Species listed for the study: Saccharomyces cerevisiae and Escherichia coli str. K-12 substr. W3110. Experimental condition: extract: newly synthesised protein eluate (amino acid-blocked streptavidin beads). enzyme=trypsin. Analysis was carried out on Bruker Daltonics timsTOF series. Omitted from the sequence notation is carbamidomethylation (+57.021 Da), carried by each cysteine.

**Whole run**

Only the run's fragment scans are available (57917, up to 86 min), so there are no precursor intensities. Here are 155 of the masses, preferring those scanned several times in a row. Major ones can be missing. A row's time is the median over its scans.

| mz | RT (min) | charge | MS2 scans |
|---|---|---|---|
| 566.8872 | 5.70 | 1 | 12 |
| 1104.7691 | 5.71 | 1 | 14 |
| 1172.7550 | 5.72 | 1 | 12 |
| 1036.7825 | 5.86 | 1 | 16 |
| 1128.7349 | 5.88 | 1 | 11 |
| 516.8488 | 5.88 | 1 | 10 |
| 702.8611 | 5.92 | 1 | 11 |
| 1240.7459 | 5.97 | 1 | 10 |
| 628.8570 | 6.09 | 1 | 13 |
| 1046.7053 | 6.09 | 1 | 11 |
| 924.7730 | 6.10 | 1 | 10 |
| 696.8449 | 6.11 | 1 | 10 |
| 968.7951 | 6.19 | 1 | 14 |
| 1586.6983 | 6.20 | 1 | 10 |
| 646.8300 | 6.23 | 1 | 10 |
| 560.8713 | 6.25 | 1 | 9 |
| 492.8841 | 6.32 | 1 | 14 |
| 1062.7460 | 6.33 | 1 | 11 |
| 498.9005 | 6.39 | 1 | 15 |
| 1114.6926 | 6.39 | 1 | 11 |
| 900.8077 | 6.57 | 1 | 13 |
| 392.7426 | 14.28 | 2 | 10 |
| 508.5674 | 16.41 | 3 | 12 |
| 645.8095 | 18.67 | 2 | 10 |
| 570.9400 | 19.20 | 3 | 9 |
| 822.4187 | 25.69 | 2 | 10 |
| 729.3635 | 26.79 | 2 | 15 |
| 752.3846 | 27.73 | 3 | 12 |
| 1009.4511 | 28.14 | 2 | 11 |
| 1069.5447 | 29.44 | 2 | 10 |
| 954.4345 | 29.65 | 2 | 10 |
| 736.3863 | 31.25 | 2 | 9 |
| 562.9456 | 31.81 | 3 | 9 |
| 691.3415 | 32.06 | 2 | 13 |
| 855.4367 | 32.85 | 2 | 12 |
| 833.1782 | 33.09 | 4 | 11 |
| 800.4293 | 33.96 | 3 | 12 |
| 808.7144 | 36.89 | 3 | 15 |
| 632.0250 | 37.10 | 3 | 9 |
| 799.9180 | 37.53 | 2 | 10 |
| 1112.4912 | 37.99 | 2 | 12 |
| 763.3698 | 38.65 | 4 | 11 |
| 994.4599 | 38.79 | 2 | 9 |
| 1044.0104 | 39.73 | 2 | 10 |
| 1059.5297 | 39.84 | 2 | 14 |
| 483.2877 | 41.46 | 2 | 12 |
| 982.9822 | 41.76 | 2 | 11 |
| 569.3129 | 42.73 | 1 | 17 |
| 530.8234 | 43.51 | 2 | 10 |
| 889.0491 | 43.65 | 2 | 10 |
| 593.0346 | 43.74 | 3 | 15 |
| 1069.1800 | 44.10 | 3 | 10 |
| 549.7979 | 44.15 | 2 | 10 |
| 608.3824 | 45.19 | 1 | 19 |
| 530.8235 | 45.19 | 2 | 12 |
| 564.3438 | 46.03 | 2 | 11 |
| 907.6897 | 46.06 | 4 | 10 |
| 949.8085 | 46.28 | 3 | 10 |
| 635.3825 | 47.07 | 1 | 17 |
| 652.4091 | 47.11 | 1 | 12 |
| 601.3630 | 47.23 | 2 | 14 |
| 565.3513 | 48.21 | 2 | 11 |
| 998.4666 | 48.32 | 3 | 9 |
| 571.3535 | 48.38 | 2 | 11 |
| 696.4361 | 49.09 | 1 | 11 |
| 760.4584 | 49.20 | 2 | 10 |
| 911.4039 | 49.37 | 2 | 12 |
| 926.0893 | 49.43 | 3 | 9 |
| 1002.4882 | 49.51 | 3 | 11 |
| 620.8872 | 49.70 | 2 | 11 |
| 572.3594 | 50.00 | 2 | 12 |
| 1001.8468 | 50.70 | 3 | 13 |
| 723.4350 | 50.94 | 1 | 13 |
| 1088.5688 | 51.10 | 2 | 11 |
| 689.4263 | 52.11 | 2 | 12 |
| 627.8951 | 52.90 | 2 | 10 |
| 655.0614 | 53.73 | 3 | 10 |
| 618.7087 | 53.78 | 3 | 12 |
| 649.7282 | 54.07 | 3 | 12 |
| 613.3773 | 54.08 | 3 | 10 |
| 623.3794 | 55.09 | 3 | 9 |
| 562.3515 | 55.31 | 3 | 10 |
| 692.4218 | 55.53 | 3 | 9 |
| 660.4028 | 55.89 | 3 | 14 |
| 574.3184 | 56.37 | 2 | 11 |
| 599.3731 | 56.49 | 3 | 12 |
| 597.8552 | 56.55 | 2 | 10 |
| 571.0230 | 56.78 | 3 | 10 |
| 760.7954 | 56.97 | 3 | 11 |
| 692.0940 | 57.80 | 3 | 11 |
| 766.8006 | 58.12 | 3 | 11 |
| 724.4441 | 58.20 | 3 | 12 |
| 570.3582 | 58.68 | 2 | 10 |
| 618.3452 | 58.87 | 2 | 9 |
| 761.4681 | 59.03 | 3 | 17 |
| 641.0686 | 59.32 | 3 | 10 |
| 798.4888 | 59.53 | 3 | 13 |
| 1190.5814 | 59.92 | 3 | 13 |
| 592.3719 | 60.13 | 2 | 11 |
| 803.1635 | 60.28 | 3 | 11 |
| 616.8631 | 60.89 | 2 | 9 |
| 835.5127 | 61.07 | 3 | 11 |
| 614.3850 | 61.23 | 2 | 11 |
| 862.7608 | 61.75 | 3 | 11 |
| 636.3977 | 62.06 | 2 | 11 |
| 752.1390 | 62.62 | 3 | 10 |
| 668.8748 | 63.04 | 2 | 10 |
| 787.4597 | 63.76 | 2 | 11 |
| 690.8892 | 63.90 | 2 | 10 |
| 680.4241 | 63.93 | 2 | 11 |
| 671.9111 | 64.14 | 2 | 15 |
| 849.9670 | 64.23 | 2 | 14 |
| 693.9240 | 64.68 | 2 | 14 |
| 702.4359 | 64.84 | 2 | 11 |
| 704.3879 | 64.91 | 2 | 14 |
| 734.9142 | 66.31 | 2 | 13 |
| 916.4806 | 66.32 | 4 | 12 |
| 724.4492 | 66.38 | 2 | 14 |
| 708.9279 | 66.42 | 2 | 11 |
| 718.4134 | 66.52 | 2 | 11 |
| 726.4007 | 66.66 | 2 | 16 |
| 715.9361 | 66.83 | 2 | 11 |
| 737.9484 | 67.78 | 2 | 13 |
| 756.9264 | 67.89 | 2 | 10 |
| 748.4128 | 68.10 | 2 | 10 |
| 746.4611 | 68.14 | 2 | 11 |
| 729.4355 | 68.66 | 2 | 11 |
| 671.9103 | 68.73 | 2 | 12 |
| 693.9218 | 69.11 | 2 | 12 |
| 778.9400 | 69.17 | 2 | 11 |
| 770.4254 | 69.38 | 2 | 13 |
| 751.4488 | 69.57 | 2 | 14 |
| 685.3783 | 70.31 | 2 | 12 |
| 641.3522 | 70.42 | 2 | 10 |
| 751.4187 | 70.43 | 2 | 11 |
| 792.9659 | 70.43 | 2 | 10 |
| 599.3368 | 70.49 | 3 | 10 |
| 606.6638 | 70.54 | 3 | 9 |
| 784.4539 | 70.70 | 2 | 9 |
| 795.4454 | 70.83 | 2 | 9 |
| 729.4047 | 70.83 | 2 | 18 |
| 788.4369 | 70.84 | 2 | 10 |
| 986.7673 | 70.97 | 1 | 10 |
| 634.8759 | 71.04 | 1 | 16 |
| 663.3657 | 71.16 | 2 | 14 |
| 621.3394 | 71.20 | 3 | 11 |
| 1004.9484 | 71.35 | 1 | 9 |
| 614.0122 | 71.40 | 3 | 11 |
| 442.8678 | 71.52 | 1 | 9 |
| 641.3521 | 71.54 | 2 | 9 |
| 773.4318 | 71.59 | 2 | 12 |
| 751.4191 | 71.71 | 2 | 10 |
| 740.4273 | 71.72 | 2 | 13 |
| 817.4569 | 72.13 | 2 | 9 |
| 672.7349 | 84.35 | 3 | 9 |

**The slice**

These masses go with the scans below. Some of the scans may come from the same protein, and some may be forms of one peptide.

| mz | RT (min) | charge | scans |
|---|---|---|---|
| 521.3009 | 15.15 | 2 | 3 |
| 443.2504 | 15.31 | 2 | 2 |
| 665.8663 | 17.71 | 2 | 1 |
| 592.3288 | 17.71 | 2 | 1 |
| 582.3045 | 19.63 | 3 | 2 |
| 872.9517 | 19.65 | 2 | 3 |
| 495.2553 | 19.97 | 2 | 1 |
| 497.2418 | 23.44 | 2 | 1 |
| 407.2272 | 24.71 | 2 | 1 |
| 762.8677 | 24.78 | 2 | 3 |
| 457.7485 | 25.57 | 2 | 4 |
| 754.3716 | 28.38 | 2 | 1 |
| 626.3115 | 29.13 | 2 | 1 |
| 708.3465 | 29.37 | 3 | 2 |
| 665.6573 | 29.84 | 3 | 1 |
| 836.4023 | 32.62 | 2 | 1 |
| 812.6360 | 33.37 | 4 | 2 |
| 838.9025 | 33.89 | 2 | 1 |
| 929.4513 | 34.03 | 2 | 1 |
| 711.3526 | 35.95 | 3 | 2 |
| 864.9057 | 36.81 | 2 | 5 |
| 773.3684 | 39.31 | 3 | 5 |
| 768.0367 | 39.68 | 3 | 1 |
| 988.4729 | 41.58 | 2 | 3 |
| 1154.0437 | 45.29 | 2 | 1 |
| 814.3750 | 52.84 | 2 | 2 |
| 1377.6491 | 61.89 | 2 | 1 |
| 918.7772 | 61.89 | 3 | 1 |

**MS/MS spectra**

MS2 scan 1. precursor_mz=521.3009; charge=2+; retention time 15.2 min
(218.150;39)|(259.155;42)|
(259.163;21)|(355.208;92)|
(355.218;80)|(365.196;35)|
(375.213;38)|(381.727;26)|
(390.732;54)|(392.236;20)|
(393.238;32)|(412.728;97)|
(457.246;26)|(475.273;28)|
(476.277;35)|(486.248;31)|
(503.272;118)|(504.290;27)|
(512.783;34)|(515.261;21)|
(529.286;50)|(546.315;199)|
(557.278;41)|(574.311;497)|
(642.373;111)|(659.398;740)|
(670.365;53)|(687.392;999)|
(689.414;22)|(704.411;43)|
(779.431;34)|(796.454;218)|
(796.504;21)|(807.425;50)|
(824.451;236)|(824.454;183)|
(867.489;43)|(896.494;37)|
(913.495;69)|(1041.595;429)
Identified fragments:
y2	218.150
y3	355.208
b3	375.213
b4	503.272
b5	574.311
b6	687.392
b7	824.451
b7(2+)	412.728
b4-NH3	486.248
b5-NH3	557.278
b6-NH3	670.365
b7-NH3	807.425
a4	475.273
a5	546.315
a6	659.398
a7	796.454
precursor-NH3(2+)	512.783
precursor	1041.595
Peptide call: RFAQAIHAK (high, 99%)
Protein: Isocitrate lyase (aceA, P0A9G6)

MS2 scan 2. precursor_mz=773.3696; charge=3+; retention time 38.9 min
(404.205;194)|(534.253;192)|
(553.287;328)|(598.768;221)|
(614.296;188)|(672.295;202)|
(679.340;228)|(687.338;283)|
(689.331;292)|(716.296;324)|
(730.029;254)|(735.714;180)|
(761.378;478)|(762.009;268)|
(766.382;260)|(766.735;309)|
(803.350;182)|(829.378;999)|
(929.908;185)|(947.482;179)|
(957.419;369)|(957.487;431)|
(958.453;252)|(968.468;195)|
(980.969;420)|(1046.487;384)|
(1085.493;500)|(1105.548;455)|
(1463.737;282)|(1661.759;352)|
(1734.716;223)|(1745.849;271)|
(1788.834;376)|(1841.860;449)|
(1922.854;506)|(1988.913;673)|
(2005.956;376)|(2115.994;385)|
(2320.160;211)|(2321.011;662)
Identified fragments:
y6	716.296
y7	829.378
y8	957.419
y9	1085.493
b6	687.338
b10	1105.548
b10(2+)	553.287
y9-H2O(2+)	534.253
y10-NH3(2+)	598.768
y11-NH3(2+)	672.295
Peptide call: NLDDKTIASFQQQLSDM(ox)GYK (fairly high, 90%)
Protein: Isocitrate lyase (aceA, P0A9G6)

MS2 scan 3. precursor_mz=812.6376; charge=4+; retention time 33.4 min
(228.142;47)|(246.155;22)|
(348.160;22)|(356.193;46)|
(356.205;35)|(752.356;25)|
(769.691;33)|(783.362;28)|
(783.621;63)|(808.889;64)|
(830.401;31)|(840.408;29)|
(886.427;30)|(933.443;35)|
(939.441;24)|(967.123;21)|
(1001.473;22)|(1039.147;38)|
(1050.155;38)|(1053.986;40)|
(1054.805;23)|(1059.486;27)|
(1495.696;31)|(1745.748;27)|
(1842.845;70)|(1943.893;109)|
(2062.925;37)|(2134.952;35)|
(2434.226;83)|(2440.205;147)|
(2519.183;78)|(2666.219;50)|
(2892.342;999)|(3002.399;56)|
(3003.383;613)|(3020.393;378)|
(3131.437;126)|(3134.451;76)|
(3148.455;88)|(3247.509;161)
Identified fragments:
y8	886.427
y13	1495.696
y16	1842.845
y18	2062.925
y23	2519.183
y23(3+)	840.408
y24	2666.219
y26	2892.342
y27	3020.393
y28	3148.455
y28(3+)	1050.155
b3	356.193
y27-H2O	3002.399
y27-NH3	3003.383
y28-NH3	3131.437
b7-NH3	783.362
precursor	3247.509
Peptide call: VQQPEFAAAKDGYTFVSHQQEVGTGYFDK (fairly high, 90%)
Protein: Isocitrate lyase (aceA, P0A9G6)

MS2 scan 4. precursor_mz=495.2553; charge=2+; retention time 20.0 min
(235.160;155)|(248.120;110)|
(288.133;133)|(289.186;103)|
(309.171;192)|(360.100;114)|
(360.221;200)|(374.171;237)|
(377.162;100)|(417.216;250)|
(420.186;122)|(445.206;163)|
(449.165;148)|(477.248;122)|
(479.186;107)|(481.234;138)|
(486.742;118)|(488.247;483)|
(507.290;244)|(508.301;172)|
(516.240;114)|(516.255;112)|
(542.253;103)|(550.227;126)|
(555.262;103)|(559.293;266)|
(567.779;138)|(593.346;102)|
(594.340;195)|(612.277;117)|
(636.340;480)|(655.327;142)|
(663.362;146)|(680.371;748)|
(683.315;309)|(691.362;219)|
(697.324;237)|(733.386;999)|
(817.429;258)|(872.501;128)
Identified fragments:
y3	289.186
y4	360.221
y5	507.290
y6	636.340
y7	733.386
b5-H2O	612.277
b6-H2O	683.315
precursor-NH3(2+)	486.742
PEF internal	374.171
PEFA internal	445.206
PEFAA internal	516.240
Peptide call: QQPEFAAAK (high, 99%)
Protein: Isocitrate lyase (aceA, P0A9G6)

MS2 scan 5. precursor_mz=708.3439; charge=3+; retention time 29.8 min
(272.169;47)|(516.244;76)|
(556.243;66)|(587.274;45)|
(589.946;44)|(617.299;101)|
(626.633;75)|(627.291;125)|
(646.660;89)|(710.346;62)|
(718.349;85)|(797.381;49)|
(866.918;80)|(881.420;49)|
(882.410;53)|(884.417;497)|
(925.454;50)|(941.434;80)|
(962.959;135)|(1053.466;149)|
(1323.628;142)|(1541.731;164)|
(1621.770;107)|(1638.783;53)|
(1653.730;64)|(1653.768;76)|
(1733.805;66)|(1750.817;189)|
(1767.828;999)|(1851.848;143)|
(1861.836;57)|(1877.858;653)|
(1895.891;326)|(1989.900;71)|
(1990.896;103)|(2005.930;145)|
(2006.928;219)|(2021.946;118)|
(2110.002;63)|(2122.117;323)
Against scan 3, the neutral mass is about 1124.51 Da lighter. Shifted by that mass: that scan's y16 to 718.349 (y6 here), y24 to 1541.731 (y14 here), y26 to 1767.828 (y16 here), y27 to 1895.891 (y17 here).
Identified fragments:
y5	617.299
y6	718.349
y7	881.420
y9	1053.466
y12	1323.628
y14	1541.731
y16	1767.828
y16(2+)	884.417
y16(3+)	589.946
y17	1895.891
b15	1653.768
y16-NH3	1750.817
y17-H2O	1877.858
y18-H2O	2005.930
y18-NH3	2006.928
PEFAA internal	516.244
Peptide call: VQQPEFAAAKDGYTFVSHQ (high, 99%)
Protein: Isocitrate lyase (aceA, P0A9G6)

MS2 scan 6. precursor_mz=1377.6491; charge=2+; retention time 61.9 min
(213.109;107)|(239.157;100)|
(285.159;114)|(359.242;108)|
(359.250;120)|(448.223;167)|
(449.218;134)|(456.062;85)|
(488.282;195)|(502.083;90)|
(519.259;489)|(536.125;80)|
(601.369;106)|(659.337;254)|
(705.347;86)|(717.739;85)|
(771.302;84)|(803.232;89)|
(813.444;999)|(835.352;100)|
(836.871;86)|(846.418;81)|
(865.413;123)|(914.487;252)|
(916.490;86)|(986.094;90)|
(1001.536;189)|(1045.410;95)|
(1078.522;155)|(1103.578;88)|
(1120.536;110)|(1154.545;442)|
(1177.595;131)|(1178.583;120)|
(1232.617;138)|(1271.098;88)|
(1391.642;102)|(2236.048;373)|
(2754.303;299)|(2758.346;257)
Identified fragments:
y3	359.242
y4	488.282
y5	601.369
y7	813.444
y8	914.487
y9	1001.536
y12	1391.642
y19	2236.048
y22(2+)	1271.098
b3	285.159
b4	448.223
b5	519.259
b10	1078.522
b11	1177.595
precursor	2754.303
PYADLV internal	659.337
Peptide call: (carb)-GLAYAPYADLVWCETSTPDLELAR (fairly high, 90%)
Protein: Isocitrate lyase (aceA, P0A9G6)

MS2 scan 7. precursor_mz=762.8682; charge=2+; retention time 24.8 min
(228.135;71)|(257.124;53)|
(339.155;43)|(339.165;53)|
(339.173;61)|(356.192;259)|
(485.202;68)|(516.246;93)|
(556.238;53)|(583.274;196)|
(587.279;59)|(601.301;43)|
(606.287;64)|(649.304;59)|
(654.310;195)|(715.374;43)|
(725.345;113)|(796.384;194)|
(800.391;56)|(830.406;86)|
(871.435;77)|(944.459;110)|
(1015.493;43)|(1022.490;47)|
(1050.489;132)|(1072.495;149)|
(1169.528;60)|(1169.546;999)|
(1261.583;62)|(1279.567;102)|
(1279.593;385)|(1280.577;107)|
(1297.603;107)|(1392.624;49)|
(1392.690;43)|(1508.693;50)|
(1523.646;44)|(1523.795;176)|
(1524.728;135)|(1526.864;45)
Relative to scan 5, the neutral mass is about 598.29 Da lighter. Shifted by that mass: that scan's y12 to 725.345 (y7 here), y16 to 1169.546 (y11 here), y17 to 1297.603 (y12 here).
Identified fragments:
y5	583.274
y6	654.310
y7	725.345
y8	796.384
y10	1072.495
y11	1169.546
y12	1297.603
y12(2+)	649.304
b2	228.135
b3	356.192
b7	800.391
b8	871.435
y12-H2O	1279.593
y12-NH3	1280.577
b3-NH3	339.165
precursor	1524.728
QQ internal	257.124
PEFAA internal	516.246
PEFAAA internal	587.279
Peptide call: VQQPEFAAAKDGYT (high, 99%)
Protein: Isocitrate lyase (aceA, P0A9G6)

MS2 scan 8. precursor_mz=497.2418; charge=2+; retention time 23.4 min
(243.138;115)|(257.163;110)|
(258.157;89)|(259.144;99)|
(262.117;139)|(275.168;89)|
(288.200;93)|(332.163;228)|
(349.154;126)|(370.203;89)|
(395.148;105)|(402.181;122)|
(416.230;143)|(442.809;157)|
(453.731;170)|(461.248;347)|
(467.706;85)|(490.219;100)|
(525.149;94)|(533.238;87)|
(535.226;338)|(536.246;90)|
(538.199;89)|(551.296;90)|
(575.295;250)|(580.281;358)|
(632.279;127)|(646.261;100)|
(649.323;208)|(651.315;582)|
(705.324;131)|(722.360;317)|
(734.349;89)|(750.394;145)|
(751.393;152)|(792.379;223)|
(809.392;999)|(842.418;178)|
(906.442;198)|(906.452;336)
Identified fragments:
y2	275.168
y3	461.248
y4	575.295
y5	722.360
y6	809.392
y7	906.452
y7(2+)	453.731
b5	533.238
y2-H2O	257.163
y5-NH3	705.324
y6-NH3	792.379
PSF internal	332.163
SFNW internal	535.226
PSFNW internal	632.279
Peptide call: SPSFNWQK (high, 99%)
Protein: Isocitrate lyase (aceA, P0A9G6)

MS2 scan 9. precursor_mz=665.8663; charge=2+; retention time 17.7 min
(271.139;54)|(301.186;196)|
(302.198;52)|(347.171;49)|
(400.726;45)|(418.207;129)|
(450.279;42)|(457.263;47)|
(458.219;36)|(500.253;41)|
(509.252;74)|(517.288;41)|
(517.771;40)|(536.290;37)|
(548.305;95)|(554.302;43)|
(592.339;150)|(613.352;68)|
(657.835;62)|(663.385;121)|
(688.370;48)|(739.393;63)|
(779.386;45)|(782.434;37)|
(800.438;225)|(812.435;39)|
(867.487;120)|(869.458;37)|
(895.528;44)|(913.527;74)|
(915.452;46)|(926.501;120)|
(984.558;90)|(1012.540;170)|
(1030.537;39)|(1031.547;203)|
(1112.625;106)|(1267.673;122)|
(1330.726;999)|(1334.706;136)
Identified fragments:
y3	301.186
y5	592.339
y6	663.385
y7	800.438
y7(2+)	400.726
y8	913.527
y8(2+)	457.263
y9	984.558
y10	1112.625
b3	347.171
b4	418.207
b7	739.393
b8	867.487
b9	1030.537
y10-NH3(2+)	548.305
b9-H2O	1012.540
precursor	1330.726
AQA internal	271.139
IHAK internal	450.279
Peptide call: FAQAIHAKYPGK (high, 99%)
Protein: Isocitrate lyase (aceA, P0A9G6)

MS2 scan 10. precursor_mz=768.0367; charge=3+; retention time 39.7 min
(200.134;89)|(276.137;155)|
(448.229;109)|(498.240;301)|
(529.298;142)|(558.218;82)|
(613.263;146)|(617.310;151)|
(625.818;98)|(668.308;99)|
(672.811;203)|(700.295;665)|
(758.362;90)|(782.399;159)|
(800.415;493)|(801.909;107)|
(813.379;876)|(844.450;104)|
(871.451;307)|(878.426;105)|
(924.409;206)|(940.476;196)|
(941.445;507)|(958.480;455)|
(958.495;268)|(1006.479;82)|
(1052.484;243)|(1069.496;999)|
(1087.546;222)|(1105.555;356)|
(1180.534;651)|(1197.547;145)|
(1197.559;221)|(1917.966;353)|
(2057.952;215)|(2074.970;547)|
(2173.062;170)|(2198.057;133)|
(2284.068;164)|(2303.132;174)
Relative to scan 2, the neutral mass is about 16.00 Da lighter. Shared peaks include that scan's b10. Moved by the same mass: scan 2's y6 to 700.295, y7 to 813.379, y9 to 1069.496.
Identified fragments:
y4	498.240
y5	613.263
y6	700.295
y7	813.379
y8	941.445
y9	1069.496
y10	1197.559
y11(2+)	672.811
y18	2074.970
b7	800.415
b8	871.451
b9	958.480
b10	1105.555
b11(2+)	617.310
b14(2+)	801.909
y8-NH3	924.409
y10-NH3	1180.534
y18-NH3	2057.952
b7-H2O	782.399
b9-H2O	940.476
b10-H2O	1087.546
FQ internal	276.137
Peptide call: NLDDKTIASFQQQLSDMGYK (high, 99%)
Protein: Isocitrate lyase (aceA, P0A9G6)

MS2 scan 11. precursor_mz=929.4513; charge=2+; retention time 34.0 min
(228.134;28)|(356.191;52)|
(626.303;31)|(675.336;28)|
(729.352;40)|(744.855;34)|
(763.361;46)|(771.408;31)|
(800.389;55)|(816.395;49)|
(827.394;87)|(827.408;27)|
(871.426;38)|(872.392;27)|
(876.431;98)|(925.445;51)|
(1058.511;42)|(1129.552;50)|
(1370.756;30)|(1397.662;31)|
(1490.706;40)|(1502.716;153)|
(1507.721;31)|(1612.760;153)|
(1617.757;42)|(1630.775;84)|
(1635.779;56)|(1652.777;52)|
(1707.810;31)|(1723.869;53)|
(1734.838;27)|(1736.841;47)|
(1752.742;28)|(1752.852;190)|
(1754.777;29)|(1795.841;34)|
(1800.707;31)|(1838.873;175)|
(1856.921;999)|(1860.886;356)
Compared with scan 5, this peptide measures about 265.12 Da lighter. Shifted by that mass: that scan's y12 to 1058.511 (y10 here), y16 to 1502.716 (y14 here), y17 to 1630.775 (y15 here).
Identified fragments:
y10	1058.511
y11	1129.552
y14	1502.716
y15	1630.775
b2	228.134
b3	356.191
b6	729.352
b7	800.389
b8	871.426
b15(2+)	827.394
b16	1752.852
y15-H2O	1612.760
b9-NH3	925.445
b14-H2O(2+)	744.855
b15-H2O	1635.779
b16-H2O	1734.838
Peptide call: VQQPEFAAAKDGYTFVS (fairly high, 90%)
Protein: Isocitrate lyase (aceA, P0A9G6)

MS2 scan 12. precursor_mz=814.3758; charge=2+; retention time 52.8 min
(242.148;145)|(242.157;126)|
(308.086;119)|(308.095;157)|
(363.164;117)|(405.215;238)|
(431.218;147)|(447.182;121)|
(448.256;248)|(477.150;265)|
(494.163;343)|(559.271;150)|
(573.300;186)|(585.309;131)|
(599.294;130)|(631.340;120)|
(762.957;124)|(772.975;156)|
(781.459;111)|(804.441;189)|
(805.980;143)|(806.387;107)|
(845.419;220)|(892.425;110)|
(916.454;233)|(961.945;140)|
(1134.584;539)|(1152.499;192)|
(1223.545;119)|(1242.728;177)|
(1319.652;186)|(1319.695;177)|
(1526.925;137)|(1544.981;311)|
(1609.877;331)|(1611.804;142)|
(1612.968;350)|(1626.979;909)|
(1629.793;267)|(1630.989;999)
Identified fragments:
y2	308.095
y3	494.163
y9	1152.499
y10	1223.545
b3	242.148
b4	405.215
b6	573.300
b11	1134.584
LVWC internal	559.271
Peptide call: GLAYAPYADLVWCE (fairly high, 85%)
Protein: Isocitrate lyase (aceA, P0A9G6)

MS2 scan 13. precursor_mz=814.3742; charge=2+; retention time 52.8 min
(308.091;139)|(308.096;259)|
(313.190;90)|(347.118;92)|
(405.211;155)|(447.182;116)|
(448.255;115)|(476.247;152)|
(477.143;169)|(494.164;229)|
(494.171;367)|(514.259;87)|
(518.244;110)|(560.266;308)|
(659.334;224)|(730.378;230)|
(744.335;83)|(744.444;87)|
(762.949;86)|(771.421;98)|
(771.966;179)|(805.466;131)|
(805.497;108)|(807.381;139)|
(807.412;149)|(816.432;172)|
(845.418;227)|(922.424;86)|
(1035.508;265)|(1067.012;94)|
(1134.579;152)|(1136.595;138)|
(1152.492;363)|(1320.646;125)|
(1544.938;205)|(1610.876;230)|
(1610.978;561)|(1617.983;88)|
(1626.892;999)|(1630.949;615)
The same precursor as scan 12 and at about the same time. Recurring here: that scan's b4, b11, y2, y3 and y9.
Identified fragments:
y2	308.091
y3	494.171
y9	1152.492
b4	405.211
b5	476.247
b8	807.412
b9	922.424
b10	1035.508
b11	1134.579
b12	1320.646
a5	448.255
PYAD internal	447.182
DLVW internal	514.259
PYADL internal	560.266
PYADLV internal	659.334
Peptide call: GLAYAPYADLVWCE (high, 99%)
Protein: Isocitrate lyase (aceA, P0A9G6)

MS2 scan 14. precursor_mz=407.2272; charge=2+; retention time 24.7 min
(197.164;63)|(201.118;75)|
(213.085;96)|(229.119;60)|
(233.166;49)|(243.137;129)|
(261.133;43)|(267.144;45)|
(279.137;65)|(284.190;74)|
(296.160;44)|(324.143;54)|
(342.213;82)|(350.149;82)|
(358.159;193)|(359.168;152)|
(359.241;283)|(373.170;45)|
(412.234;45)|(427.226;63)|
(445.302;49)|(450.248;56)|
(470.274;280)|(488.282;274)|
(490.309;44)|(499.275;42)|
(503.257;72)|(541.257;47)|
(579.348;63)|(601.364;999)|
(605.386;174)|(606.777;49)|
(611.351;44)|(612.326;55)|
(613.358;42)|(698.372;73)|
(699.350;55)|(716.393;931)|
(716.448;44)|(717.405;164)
Compared with scan 6, the neutral mass is about 1940.84 Da lighter. The peaks in common include that scan's y3, y4 and y5.
Identified fragments:
y3	359.241
y4	488.282
y5	601.364
y6	716.393
b2	213.085
y3-NH3	342.213
y4-H2O	470.274
y6-H2O	698.372
DL internal	229.119
DLE internal	358.159
Peptide call: PDLELAR (high, 98%)
Protein: Isocitrate lyase (aceA, P0A9G6)

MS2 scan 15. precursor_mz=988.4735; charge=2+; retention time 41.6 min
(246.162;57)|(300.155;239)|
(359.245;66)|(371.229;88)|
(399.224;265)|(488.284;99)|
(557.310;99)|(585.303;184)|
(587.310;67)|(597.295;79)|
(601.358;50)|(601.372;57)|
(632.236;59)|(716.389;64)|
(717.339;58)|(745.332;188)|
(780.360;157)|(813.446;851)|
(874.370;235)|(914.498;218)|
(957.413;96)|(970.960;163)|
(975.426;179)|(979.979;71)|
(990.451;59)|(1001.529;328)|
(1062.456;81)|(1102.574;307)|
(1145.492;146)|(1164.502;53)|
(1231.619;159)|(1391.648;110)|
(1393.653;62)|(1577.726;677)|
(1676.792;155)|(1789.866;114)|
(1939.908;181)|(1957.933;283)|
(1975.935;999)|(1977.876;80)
Relative to scan 14, the neutral mass is about 1162.49 Da heavier. Shared peaks include scan 14's y3, y4, y5 and y6.
Identified fragments:
y3	359.245
y4	488.284
y5	601.372
y6	716.389
y7	813.446
y8	914.498
y9	1001.529
y10	1102.574
y11	1231.619
y12	1391.648
y13	1577.726
y14	1676.792
y15	1789.866
b3	300.155
b4	399.224
b5	585.303
b6	745.332
b7	874.370
b8	975.426
b9	1062.456
y13-H2O(2+)	780.360
b8-H2O	957.413
b10-H2O	1145.492
a4	371.229
a5	557.310
a6	717.339
precursor	1975.935
Peptide call: ADLVWCETSTPDLELAR (high, 99%)
Protein: Isocitrate lyase (aceA, P0A9G6)

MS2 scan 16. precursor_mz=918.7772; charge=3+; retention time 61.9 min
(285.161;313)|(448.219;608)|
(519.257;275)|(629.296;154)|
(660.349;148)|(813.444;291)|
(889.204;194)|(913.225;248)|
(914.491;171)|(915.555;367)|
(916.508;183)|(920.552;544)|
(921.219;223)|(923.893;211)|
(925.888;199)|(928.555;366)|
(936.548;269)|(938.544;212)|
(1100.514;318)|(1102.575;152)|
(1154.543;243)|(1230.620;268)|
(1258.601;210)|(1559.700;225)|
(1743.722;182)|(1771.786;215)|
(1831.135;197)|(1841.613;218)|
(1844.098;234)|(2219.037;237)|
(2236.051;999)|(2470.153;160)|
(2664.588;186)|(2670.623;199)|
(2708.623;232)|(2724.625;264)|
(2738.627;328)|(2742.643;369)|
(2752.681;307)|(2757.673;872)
Identified fragments:
y7	813.444
y8	914.491
y10	1102.575
y19	2236.051
y21	2470.153
b4	448.219
b5	519.257
y13-H2O	1559.700
y19-NH3	2219.037
Peptide call: (carb)-GLAYAPYADLVWCETSTPDLELAR (low, 40%)
Protein: Isocitrate lyase (aceA, P0A9G6), if the peptide is right

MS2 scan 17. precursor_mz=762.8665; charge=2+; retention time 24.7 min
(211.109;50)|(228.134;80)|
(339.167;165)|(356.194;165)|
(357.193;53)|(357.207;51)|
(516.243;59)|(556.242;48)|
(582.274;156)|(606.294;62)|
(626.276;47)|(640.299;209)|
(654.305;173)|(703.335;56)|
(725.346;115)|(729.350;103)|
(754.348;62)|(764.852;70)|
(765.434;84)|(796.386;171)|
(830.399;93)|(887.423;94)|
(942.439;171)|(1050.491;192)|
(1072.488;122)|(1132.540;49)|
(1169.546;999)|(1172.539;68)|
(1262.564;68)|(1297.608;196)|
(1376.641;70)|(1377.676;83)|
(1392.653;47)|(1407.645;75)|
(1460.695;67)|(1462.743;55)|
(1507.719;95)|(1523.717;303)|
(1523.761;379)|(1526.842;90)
Same precursor as scan 7 and at about the same time. Shared peaks include scan 7's b2, b3, y6, y7, y8, y10, y11 and y12.
Identified fragments:
y6	654.305
y7	725.346
y8	796.386
y10	1072.488
y11	1169.546
y12	1297.608
b2	228.134
b3	356.194
b6	729.350
b13(2+)	703.335
y12-H2O(2+)	640.299
y13-H2O	1407.645
b2-NH3	211.109
b3-NH3	339.167
precursor-NH3(2+)	754.348
PEFAA internal	516.243
Peptide call: VQQPEFAAAKDGYT (high, 99%)
Protein: Isocitrate lyase (aceA, P0A9G6)

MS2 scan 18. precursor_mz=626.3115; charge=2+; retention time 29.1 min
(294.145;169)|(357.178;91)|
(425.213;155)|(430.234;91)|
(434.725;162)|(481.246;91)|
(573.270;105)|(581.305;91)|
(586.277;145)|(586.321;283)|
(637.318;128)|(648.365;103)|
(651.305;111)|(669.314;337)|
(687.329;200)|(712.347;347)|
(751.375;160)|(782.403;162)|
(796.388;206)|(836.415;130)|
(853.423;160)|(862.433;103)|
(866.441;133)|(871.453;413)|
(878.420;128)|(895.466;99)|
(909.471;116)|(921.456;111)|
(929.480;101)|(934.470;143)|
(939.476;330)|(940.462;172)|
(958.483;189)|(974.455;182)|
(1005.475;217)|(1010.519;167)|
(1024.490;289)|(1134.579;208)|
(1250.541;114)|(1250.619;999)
Against scan 10, this peptide measures about 1050.48 Da lighter. Recurring here: scan 10's b8 and b9. Shifted by that mass: that scan's y18 to 1024.490 (y9 here).
Identified fragments:
y2	294.145
y8	909.471
y9	1024.490
b5	586.277
b6	687.329
b8	871.453
b9	958.483
b6-H2O	669.314
b7-H2O	782.403
b9-H2O	940.462
Peptide call: NLDDKTIASFQ (high, 99%)
Protein: Isocitrate lyase (aceA, P0A9G6)

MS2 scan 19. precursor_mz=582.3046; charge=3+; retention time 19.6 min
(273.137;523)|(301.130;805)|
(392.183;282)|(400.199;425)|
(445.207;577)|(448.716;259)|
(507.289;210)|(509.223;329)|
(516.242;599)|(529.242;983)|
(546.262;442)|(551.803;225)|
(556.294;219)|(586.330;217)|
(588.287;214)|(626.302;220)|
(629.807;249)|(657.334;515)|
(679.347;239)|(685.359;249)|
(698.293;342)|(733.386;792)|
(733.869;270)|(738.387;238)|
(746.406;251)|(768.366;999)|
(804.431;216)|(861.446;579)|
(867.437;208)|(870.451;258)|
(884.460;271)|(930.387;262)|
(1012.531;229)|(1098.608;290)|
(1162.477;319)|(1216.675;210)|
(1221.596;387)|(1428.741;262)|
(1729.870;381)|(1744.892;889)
Identified fragments:
y5	507.289
y7	733.386
y8	861.446
y11	1216.675
y14(2+)	804.431
b2	301.130
b3	400.199
b4	529.242
b5	657.334
b7	884.460
b8	1012.531
b6-H2O	738.387
b7-NH3	867.437
b10-NH3	1221.596
a2	273.137
YVE internal	392.183
PEFA internal	445.207
PEFAA internal	516.242
Peptide call: HYVEKVQQPEFAAAK (high, 99%)
Protein: Isocitrate lyase (aceA, P0A9G6)

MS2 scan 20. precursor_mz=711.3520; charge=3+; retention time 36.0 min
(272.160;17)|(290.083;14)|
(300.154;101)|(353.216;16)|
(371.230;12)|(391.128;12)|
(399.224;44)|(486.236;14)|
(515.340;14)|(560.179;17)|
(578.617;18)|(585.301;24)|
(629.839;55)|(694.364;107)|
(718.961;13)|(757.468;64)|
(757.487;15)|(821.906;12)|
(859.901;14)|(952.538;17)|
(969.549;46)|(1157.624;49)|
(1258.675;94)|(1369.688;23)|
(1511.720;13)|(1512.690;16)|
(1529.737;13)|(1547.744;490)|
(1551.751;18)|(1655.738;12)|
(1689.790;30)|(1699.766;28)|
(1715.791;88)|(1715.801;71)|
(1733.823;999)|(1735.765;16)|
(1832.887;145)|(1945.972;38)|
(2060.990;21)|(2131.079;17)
Compared with scan 15, the neutral mass is about 156.10 Da heavier. Shared peaks include that scan's b3, b4 and b5. Moved by the same mass: that scan's y3 to 515.340 (y4 here), y5 to 757.468 (y6 here), y7 to 969.549 (y8 here), y9 to 1157.624 (y10 here), y10 to 1258.675 (y11 here).
Identified fragments:
y4	515.340
y6	757.468
y8	969.549
y10	1157.624
y11	1258.675
y11(2+)	629.839
y12(2+)	694.364
y13	1547.744
y14	1733.823
y15	1832.887
y16	1945.972
y17	2060.990
b3	300.154
b4	399.224
b5	585.301
y12-H2O	1369.688
y13-H2O	1529.737
y14-H2O	1715.801
a3	272.160
a4	371.230
CET internal	391.128
Peptide call: ADLVWCETSTPDLELARR (high, 99%)
Protein: Isocitrate lyase (aceA, P0A9G6)

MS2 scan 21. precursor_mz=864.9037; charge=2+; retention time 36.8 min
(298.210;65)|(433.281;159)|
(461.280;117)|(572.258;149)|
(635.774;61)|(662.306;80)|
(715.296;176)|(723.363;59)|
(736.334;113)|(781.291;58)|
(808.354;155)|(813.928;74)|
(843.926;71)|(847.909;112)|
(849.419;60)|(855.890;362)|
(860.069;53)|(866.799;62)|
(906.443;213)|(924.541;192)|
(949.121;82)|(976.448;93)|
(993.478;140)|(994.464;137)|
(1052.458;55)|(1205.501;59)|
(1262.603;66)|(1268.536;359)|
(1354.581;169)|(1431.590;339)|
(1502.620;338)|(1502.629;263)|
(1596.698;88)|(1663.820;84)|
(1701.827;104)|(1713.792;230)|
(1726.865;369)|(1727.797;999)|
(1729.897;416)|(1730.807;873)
Identified fragments:
y7	906.443
y8	993.478
y10	1268.536
y11	1431.590
y12	1502.629
y13(2+)	808.354
b3	298.210
b4	461.280
b6	736.334
y8-NH3	976.448
a4	433.281
precursor-H2O(2+)	855.890
Peptide call: LLAYN(deam)CSPSFNWQK (fairly high, 90%)
Protein: Isocitrate lyase (aceA, P0A9G6)

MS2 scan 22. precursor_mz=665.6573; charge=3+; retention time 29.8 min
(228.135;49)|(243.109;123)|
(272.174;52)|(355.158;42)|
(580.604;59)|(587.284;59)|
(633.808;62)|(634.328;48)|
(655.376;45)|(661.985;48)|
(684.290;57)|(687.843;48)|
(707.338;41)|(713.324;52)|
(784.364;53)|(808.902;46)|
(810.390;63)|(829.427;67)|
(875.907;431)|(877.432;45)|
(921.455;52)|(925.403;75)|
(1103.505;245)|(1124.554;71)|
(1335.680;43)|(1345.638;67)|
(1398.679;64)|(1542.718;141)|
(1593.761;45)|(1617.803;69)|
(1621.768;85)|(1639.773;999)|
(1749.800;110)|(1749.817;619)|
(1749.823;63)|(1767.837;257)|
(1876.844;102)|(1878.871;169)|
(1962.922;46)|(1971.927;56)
Against scan 5, the neutral mass is about 128.06 Da lighter. Moved by the same mass: that scan's y9 to 925.403 (y8 here), y16 to 1639.773 (y15 here), y17 to 1767.837 (y16 here).
Identified fragments:
y2	243.109
y7	810.390
y8	925.403
y10	1124.554
y12(2+)	633.808
y13(2+)	707.338
y14	1542.718
y15	1639.773
y16	1767.837
b2	228.135
y15-H2O	1621.768
y16-H2O	1749.823
y16-NH3(2+)	875.907
y17-NH3	1878.871
PEFAAA internal	587.284
Peptide call: VQQPEFAAAKDGYTFVSH (high, 99%)
Protein: Isocitrate lyase (aceA, P0A9G6)

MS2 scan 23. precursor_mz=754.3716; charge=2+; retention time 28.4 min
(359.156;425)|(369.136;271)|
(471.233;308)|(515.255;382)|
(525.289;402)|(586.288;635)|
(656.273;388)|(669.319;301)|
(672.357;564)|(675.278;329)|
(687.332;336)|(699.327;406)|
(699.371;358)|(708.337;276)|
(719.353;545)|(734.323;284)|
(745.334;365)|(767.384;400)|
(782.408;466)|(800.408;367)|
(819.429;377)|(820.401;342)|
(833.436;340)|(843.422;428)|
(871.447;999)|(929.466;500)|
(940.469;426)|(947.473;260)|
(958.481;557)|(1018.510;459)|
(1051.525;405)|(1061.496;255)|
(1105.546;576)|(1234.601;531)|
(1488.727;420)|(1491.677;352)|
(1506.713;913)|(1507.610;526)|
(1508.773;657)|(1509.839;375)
Compared with scan 18, this peptide measures about 256.12 Da heavier. Recurring here: scan 18's b5, b6, b8 and b9.
Identified fragments:
y6	708.337
b5	586.288
b6	687.332
b7	800.408
b8	871.447
b9	958.481
b10	1105.546
b6-H2O	669.319
b7-H2O	782.408
b9-H2O	940.469
b9-NH3(2+)	471.233
DDK internal	359.156
Peptide call: NLDDKTIASFQQQ (high, 99%)
Protein: Isocitrate lyase (aceA, P0A9G6)

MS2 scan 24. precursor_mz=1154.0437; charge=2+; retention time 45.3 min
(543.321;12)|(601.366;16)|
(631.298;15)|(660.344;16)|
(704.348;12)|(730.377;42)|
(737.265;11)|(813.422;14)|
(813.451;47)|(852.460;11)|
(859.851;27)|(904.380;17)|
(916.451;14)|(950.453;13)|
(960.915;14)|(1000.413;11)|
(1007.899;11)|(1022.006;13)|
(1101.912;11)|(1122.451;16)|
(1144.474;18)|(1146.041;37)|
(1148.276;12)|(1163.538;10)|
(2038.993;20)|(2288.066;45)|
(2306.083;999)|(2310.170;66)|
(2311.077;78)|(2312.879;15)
Compared with scan 15, the neutral mass is about 331.14 Da heavier. The peaks in common include scan 15's y5 and y7. Moved by the same mass: scan 15's b3 to 631.298 (b6 here), b4 to 730.377 (b7 here), b5 to 916.451 (b8 here).
Identified fragments:
y5	601.366
y7	813.451
b6	631.298
b7	730.377
b8	916.451
Peptide call: APYADLVWCETSTPDLELAR (fairly high, 90%)
Protein: Isocitrate lyase (aceA, P0A9G6)

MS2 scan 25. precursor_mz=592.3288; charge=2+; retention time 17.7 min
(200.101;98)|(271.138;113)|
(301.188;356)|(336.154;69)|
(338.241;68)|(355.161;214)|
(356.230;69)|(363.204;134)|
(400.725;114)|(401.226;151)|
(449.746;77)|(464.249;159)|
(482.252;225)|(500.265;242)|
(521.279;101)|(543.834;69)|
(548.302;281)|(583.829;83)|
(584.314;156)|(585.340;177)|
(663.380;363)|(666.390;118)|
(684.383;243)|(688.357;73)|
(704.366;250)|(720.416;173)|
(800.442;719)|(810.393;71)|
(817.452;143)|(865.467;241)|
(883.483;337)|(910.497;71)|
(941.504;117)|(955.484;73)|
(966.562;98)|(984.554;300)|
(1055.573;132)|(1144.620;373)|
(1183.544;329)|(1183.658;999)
Compared with scan 9, this peptide measures about 147.08 Da lighter. The peaks in common include scan 9's y3, y6, y7, y7(2+) and y9. Moved by the same mass: that scan's b3 to 200.101 (b2 here), b4 to 271.138 (b3 here), b8 to 720.416 (b7 here), b9 to 883.483 (b8 here).
Identified fragments:
y3	301.188
y4	464.249
y6	663.380
y7	800.442
y7(2+)	400.725
y9	984.554
b2	200.101
b3	271.138
b5	521.279
b7	720.416
b8	883.483
y10-NH3(2+)	548.302
b8-H2O	865.467
b9-NH3(2+)	482.252
precursor-NH3(2+)	583.829
precursor	1183.658
AKY internal	363.204
Peptide call: AQAIHAKYPGK (high, 99%)
Protein: Isocitrate lyase (aceA, P0A9G6)

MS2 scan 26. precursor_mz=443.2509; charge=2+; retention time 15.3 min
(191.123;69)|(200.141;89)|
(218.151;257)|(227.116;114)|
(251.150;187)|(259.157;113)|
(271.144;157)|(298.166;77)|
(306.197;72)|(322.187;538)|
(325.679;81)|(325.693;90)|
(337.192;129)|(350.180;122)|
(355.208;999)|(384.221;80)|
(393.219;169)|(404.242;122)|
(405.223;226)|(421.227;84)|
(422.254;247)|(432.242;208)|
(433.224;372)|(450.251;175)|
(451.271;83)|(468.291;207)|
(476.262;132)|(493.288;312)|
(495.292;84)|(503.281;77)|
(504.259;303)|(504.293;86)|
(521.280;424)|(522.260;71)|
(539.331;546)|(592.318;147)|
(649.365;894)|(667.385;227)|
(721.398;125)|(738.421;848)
Compared with scan 9, this peptide measures about 445.23 Da lighter. Moved by the same mass: that scan's y6 to 218.151 (y2 here), y7 to 355.208 (y3 here), y8 to 468.291 (y4 here), y9 to 539.331 (y5 here), y10 to 667.385 (y6 here).
Identified fragments:
y2	218.151
y3	355.208
y4	468.291
y5	539.331
y6	667.385
y7	738.421
y4-NH3	451.271
y7-NH3	721.398
AIH internal	322.187
AQAI internal	384.221
Peptide call: FAQAIHAK (high, 99%)
Protein: Isocitrate lyase (aceA, P0A9G6)

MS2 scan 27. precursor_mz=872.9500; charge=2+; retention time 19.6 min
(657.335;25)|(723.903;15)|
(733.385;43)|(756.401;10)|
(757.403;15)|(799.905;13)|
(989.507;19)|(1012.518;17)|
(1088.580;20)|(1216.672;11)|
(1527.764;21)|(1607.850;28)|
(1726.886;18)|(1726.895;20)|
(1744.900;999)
Same neutral mass as scan 19, in a different charge state and at about the same time. Shared peaks include that scan's b5, b8, y7 and y11.
Identified fragments:
y7	733.385
y9	989.507
y10	1088.580
y11	1216.672
y14	1607.850
b5	657.335
b6	756.401
b8	1012.518
b13	1527.764
b14(2+)	799.905
precursor	1744.900
Peptide call: HYVEKVQQPEFAAAK (high, 99%)
Protein: Isocitrate lyase (aceA, P0A9G6)

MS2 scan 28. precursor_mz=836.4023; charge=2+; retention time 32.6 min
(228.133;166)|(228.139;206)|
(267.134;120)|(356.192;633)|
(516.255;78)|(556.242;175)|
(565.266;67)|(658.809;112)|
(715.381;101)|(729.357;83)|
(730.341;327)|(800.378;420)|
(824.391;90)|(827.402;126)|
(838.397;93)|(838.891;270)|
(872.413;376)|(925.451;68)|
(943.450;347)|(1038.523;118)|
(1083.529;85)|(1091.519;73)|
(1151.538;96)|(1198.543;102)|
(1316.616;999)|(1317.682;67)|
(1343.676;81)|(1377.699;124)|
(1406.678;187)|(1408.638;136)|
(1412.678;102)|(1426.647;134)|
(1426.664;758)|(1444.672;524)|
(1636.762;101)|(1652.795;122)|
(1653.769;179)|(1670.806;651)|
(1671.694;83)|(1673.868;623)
Compared with scan 7, this peptide measures about 147.07 Da heavier. The peaks in common include that scan's b2 and b3. Shifted by that mass: scan 7's y5 to 730.341 (y6 here), y7 to 872.413 (y8 here), y8 to 943.450 (y9 here), y11 to 1316.616 (y12 here), y12 to 1444.672 (y13 here).
Identified fragments:
y2	267.134
y6	730.341
y8	872.413
y9	943.450
y12	1316.616
y12(2+)	658.809
y13	1444.672
b2	228.133
b3	356.192
b6	729.357
y13-H2O	1426.664
b5-NH3	565.266
precursor-H2O(2+)	827.402
Peptide call: VQQPEFAAAKDGYTF (fairly high, 90%)
Protein: Isocitrate lyase (aceA, P0A9G6)

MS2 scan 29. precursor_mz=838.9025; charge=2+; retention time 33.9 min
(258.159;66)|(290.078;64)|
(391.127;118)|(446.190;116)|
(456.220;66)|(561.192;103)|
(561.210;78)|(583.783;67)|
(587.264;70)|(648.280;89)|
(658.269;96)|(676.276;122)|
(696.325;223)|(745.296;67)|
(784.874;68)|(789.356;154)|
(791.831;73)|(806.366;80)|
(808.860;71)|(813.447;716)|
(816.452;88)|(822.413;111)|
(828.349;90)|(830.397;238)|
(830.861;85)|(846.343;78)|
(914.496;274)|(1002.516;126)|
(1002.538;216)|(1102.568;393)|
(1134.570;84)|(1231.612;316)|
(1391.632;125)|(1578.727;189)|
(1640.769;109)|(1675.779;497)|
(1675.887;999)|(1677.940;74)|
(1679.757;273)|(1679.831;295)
Relative to scan 15, the neutral mass is about 299.14 Da lighter. Recurring here: that scan's y7, y8, y10, y11 and y12. Shifted by that mass: that scan's b6 to 446.190 (b3 here), b8 to 676.276 (b5 here).
Identified fragments:
y7	813.447
y8	914.496
y10	1102.568
y11	1231.612
y12	1391.632
y12(2+)	696.325
y13(2+)	789.356
b3	446.190
b5	676.276
b5-H2O	658.269
b6-H2O	745.296
b7-H2O	846.343
a2	258.159
a5	648.280
precursor-NH3(2+)	830.397
CE internal	290.078
CET internal	391.127
Peptide call: VWCETSTPDLELAR (high, 99%)
Protein: Isocitrate lyase (aceA, P0A9G6)

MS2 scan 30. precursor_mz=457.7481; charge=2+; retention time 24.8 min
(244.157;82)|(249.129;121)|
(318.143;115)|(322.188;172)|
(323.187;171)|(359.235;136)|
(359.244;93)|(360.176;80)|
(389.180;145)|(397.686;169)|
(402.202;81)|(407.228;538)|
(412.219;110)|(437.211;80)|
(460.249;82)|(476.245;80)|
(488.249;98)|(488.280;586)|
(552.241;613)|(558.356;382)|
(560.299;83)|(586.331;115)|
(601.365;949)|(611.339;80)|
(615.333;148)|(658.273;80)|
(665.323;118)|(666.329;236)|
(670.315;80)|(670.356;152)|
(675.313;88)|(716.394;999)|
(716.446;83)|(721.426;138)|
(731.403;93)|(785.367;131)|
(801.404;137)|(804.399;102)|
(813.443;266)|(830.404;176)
Relative to scan 14, this peptide measures about 101.04 Da heavier. The peaks in common include scan 14's y3, y4, y5 and y6.
Identified fragments:
y3	359.244
y4	488.280
y5	601.365
y6	716.394
y7	813.443
y7(2+)	407.228
Peptide call: TPDLELAR (high, 99%)
Protein: Isocitrate lyase (aceA, P0A9G6)

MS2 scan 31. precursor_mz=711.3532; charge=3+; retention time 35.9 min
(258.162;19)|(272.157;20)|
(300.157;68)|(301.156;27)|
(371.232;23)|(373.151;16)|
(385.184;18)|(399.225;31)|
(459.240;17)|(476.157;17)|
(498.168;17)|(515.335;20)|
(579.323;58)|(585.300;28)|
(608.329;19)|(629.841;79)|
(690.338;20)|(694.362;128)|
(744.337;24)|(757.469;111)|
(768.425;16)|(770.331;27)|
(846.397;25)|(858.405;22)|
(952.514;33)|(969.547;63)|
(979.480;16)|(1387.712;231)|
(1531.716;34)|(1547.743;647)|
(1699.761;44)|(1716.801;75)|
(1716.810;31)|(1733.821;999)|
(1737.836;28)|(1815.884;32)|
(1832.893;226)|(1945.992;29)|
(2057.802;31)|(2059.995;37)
Same precursor as scan 20 and at about the same time. Shared peaks include scan 20's y6, y8, y11(2+), y12(2+), y13, y14, y15 and y16.
Identified fragments:
y4	515.335
y6	757.469
y8	969.547
y10(2+)	579.323
y11(2+)	629.841
y12	1387.712
y12(2+)	694.362
y13	1547.743
y14	1733.821
y15	1832.893
y16	1945.992
b3	300.157
b4	399.225
b5	585.300
b17(2+)	979.480
y8-NH3	952.514
y14-NH3	1716.801
y14-H2O(2+)	858.405
y15-NH3	1815.884
a3	272.157
a4	371.232
WCE internal	476.157
Peptide call: ADLVWCETSTPDLELARR (high, 99%)
Protein: Isocitrate lyase (aceA, P0A9G6)

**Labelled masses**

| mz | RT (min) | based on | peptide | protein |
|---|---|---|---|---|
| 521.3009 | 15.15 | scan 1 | RFAQAIHAK | aceA |
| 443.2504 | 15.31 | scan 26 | FAQAIHAK | aceA |
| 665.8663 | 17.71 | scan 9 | FAQAIHAKYPGK | aceA |
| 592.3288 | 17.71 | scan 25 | AQAIHAKYPGK | aceA |
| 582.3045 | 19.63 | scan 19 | HYVEKVQQPEFAAAK | aceA |
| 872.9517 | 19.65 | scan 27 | HYVEKVQQPEFAAAK | aceA |
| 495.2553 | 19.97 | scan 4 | QQPEFAAAK | aceA |
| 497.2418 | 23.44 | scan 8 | SPSFNWQK | aceA |
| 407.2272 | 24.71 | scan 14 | PDLELAR | aceA |
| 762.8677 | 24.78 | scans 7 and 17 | VQQPEFAAAKDGYT | aceA |
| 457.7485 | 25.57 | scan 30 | TPDLELAR | aceA |
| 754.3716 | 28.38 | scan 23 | NLDDKTIASFQQQ | aceA |
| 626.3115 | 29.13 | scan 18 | NLDDKTIASFQ | aceA |
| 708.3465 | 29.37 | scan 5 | VQQPEFAAAKDGYTFVSHQ | aceA |
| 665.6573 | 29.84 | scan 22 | VQQPEFAAAKDGYTFVSH | aceA |
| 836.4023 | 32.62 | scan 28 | VQQPEFAAAKDGYTF | aceA |
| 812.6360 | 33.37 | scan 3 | VQQPEFAAAKDGYTFVSHQQEVGTGYFDK | aceA |
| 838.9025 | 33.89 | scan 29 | VWCETSTPDLELAR | aceA |
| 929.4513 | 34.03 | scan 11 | VQQPEFAAAKDGYTFVS | aceA |
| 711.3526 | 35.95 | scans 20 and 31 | ADLVWCETSTPDLELARR | aceA |
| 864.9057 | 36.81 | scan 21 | LLAYN(deam)CSPSFNWQK | aceA |
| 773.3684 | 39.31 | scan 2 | NLDDKTIASFQQQLSDM(ox)GYK | aceA |
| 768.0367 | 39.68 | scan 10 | NLDDKTIASFQQQLSDMGYK | aceA |
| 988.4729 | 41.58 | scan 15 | ADLVWCETSTPDLELAR | aceA |
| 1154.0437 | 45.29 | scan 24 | APYADLVWCETSTPDLELAR | aceA |
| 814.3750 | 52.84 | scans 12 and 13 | GLAYAPYADLVWCE | aceA |
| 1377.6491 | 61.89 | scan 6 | (carb)-GLAYAPYADLVWCETSTPDLELAR | aceA |
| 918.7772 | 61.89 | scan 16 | (carb)-GLAYAPYADLVWCETSTPDLELAR (only a guess) | aceA, if the peptide is right |

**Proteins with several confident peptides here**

- Scans 1, 2, 3, 4, 5, 6, 7, 8, 9, 10, 11, 12, 13, 14, 15, 17, 18, 19, 20, 21, 22, 23, 24, 25, 26, 27, 28, 29, 30 and 31: 25 peptides of Isocitrate lyase (aceA, P0A9G6). These scans cover residues 276-346 and 377-410 of its 434 residues. Scan 16 may belong here too.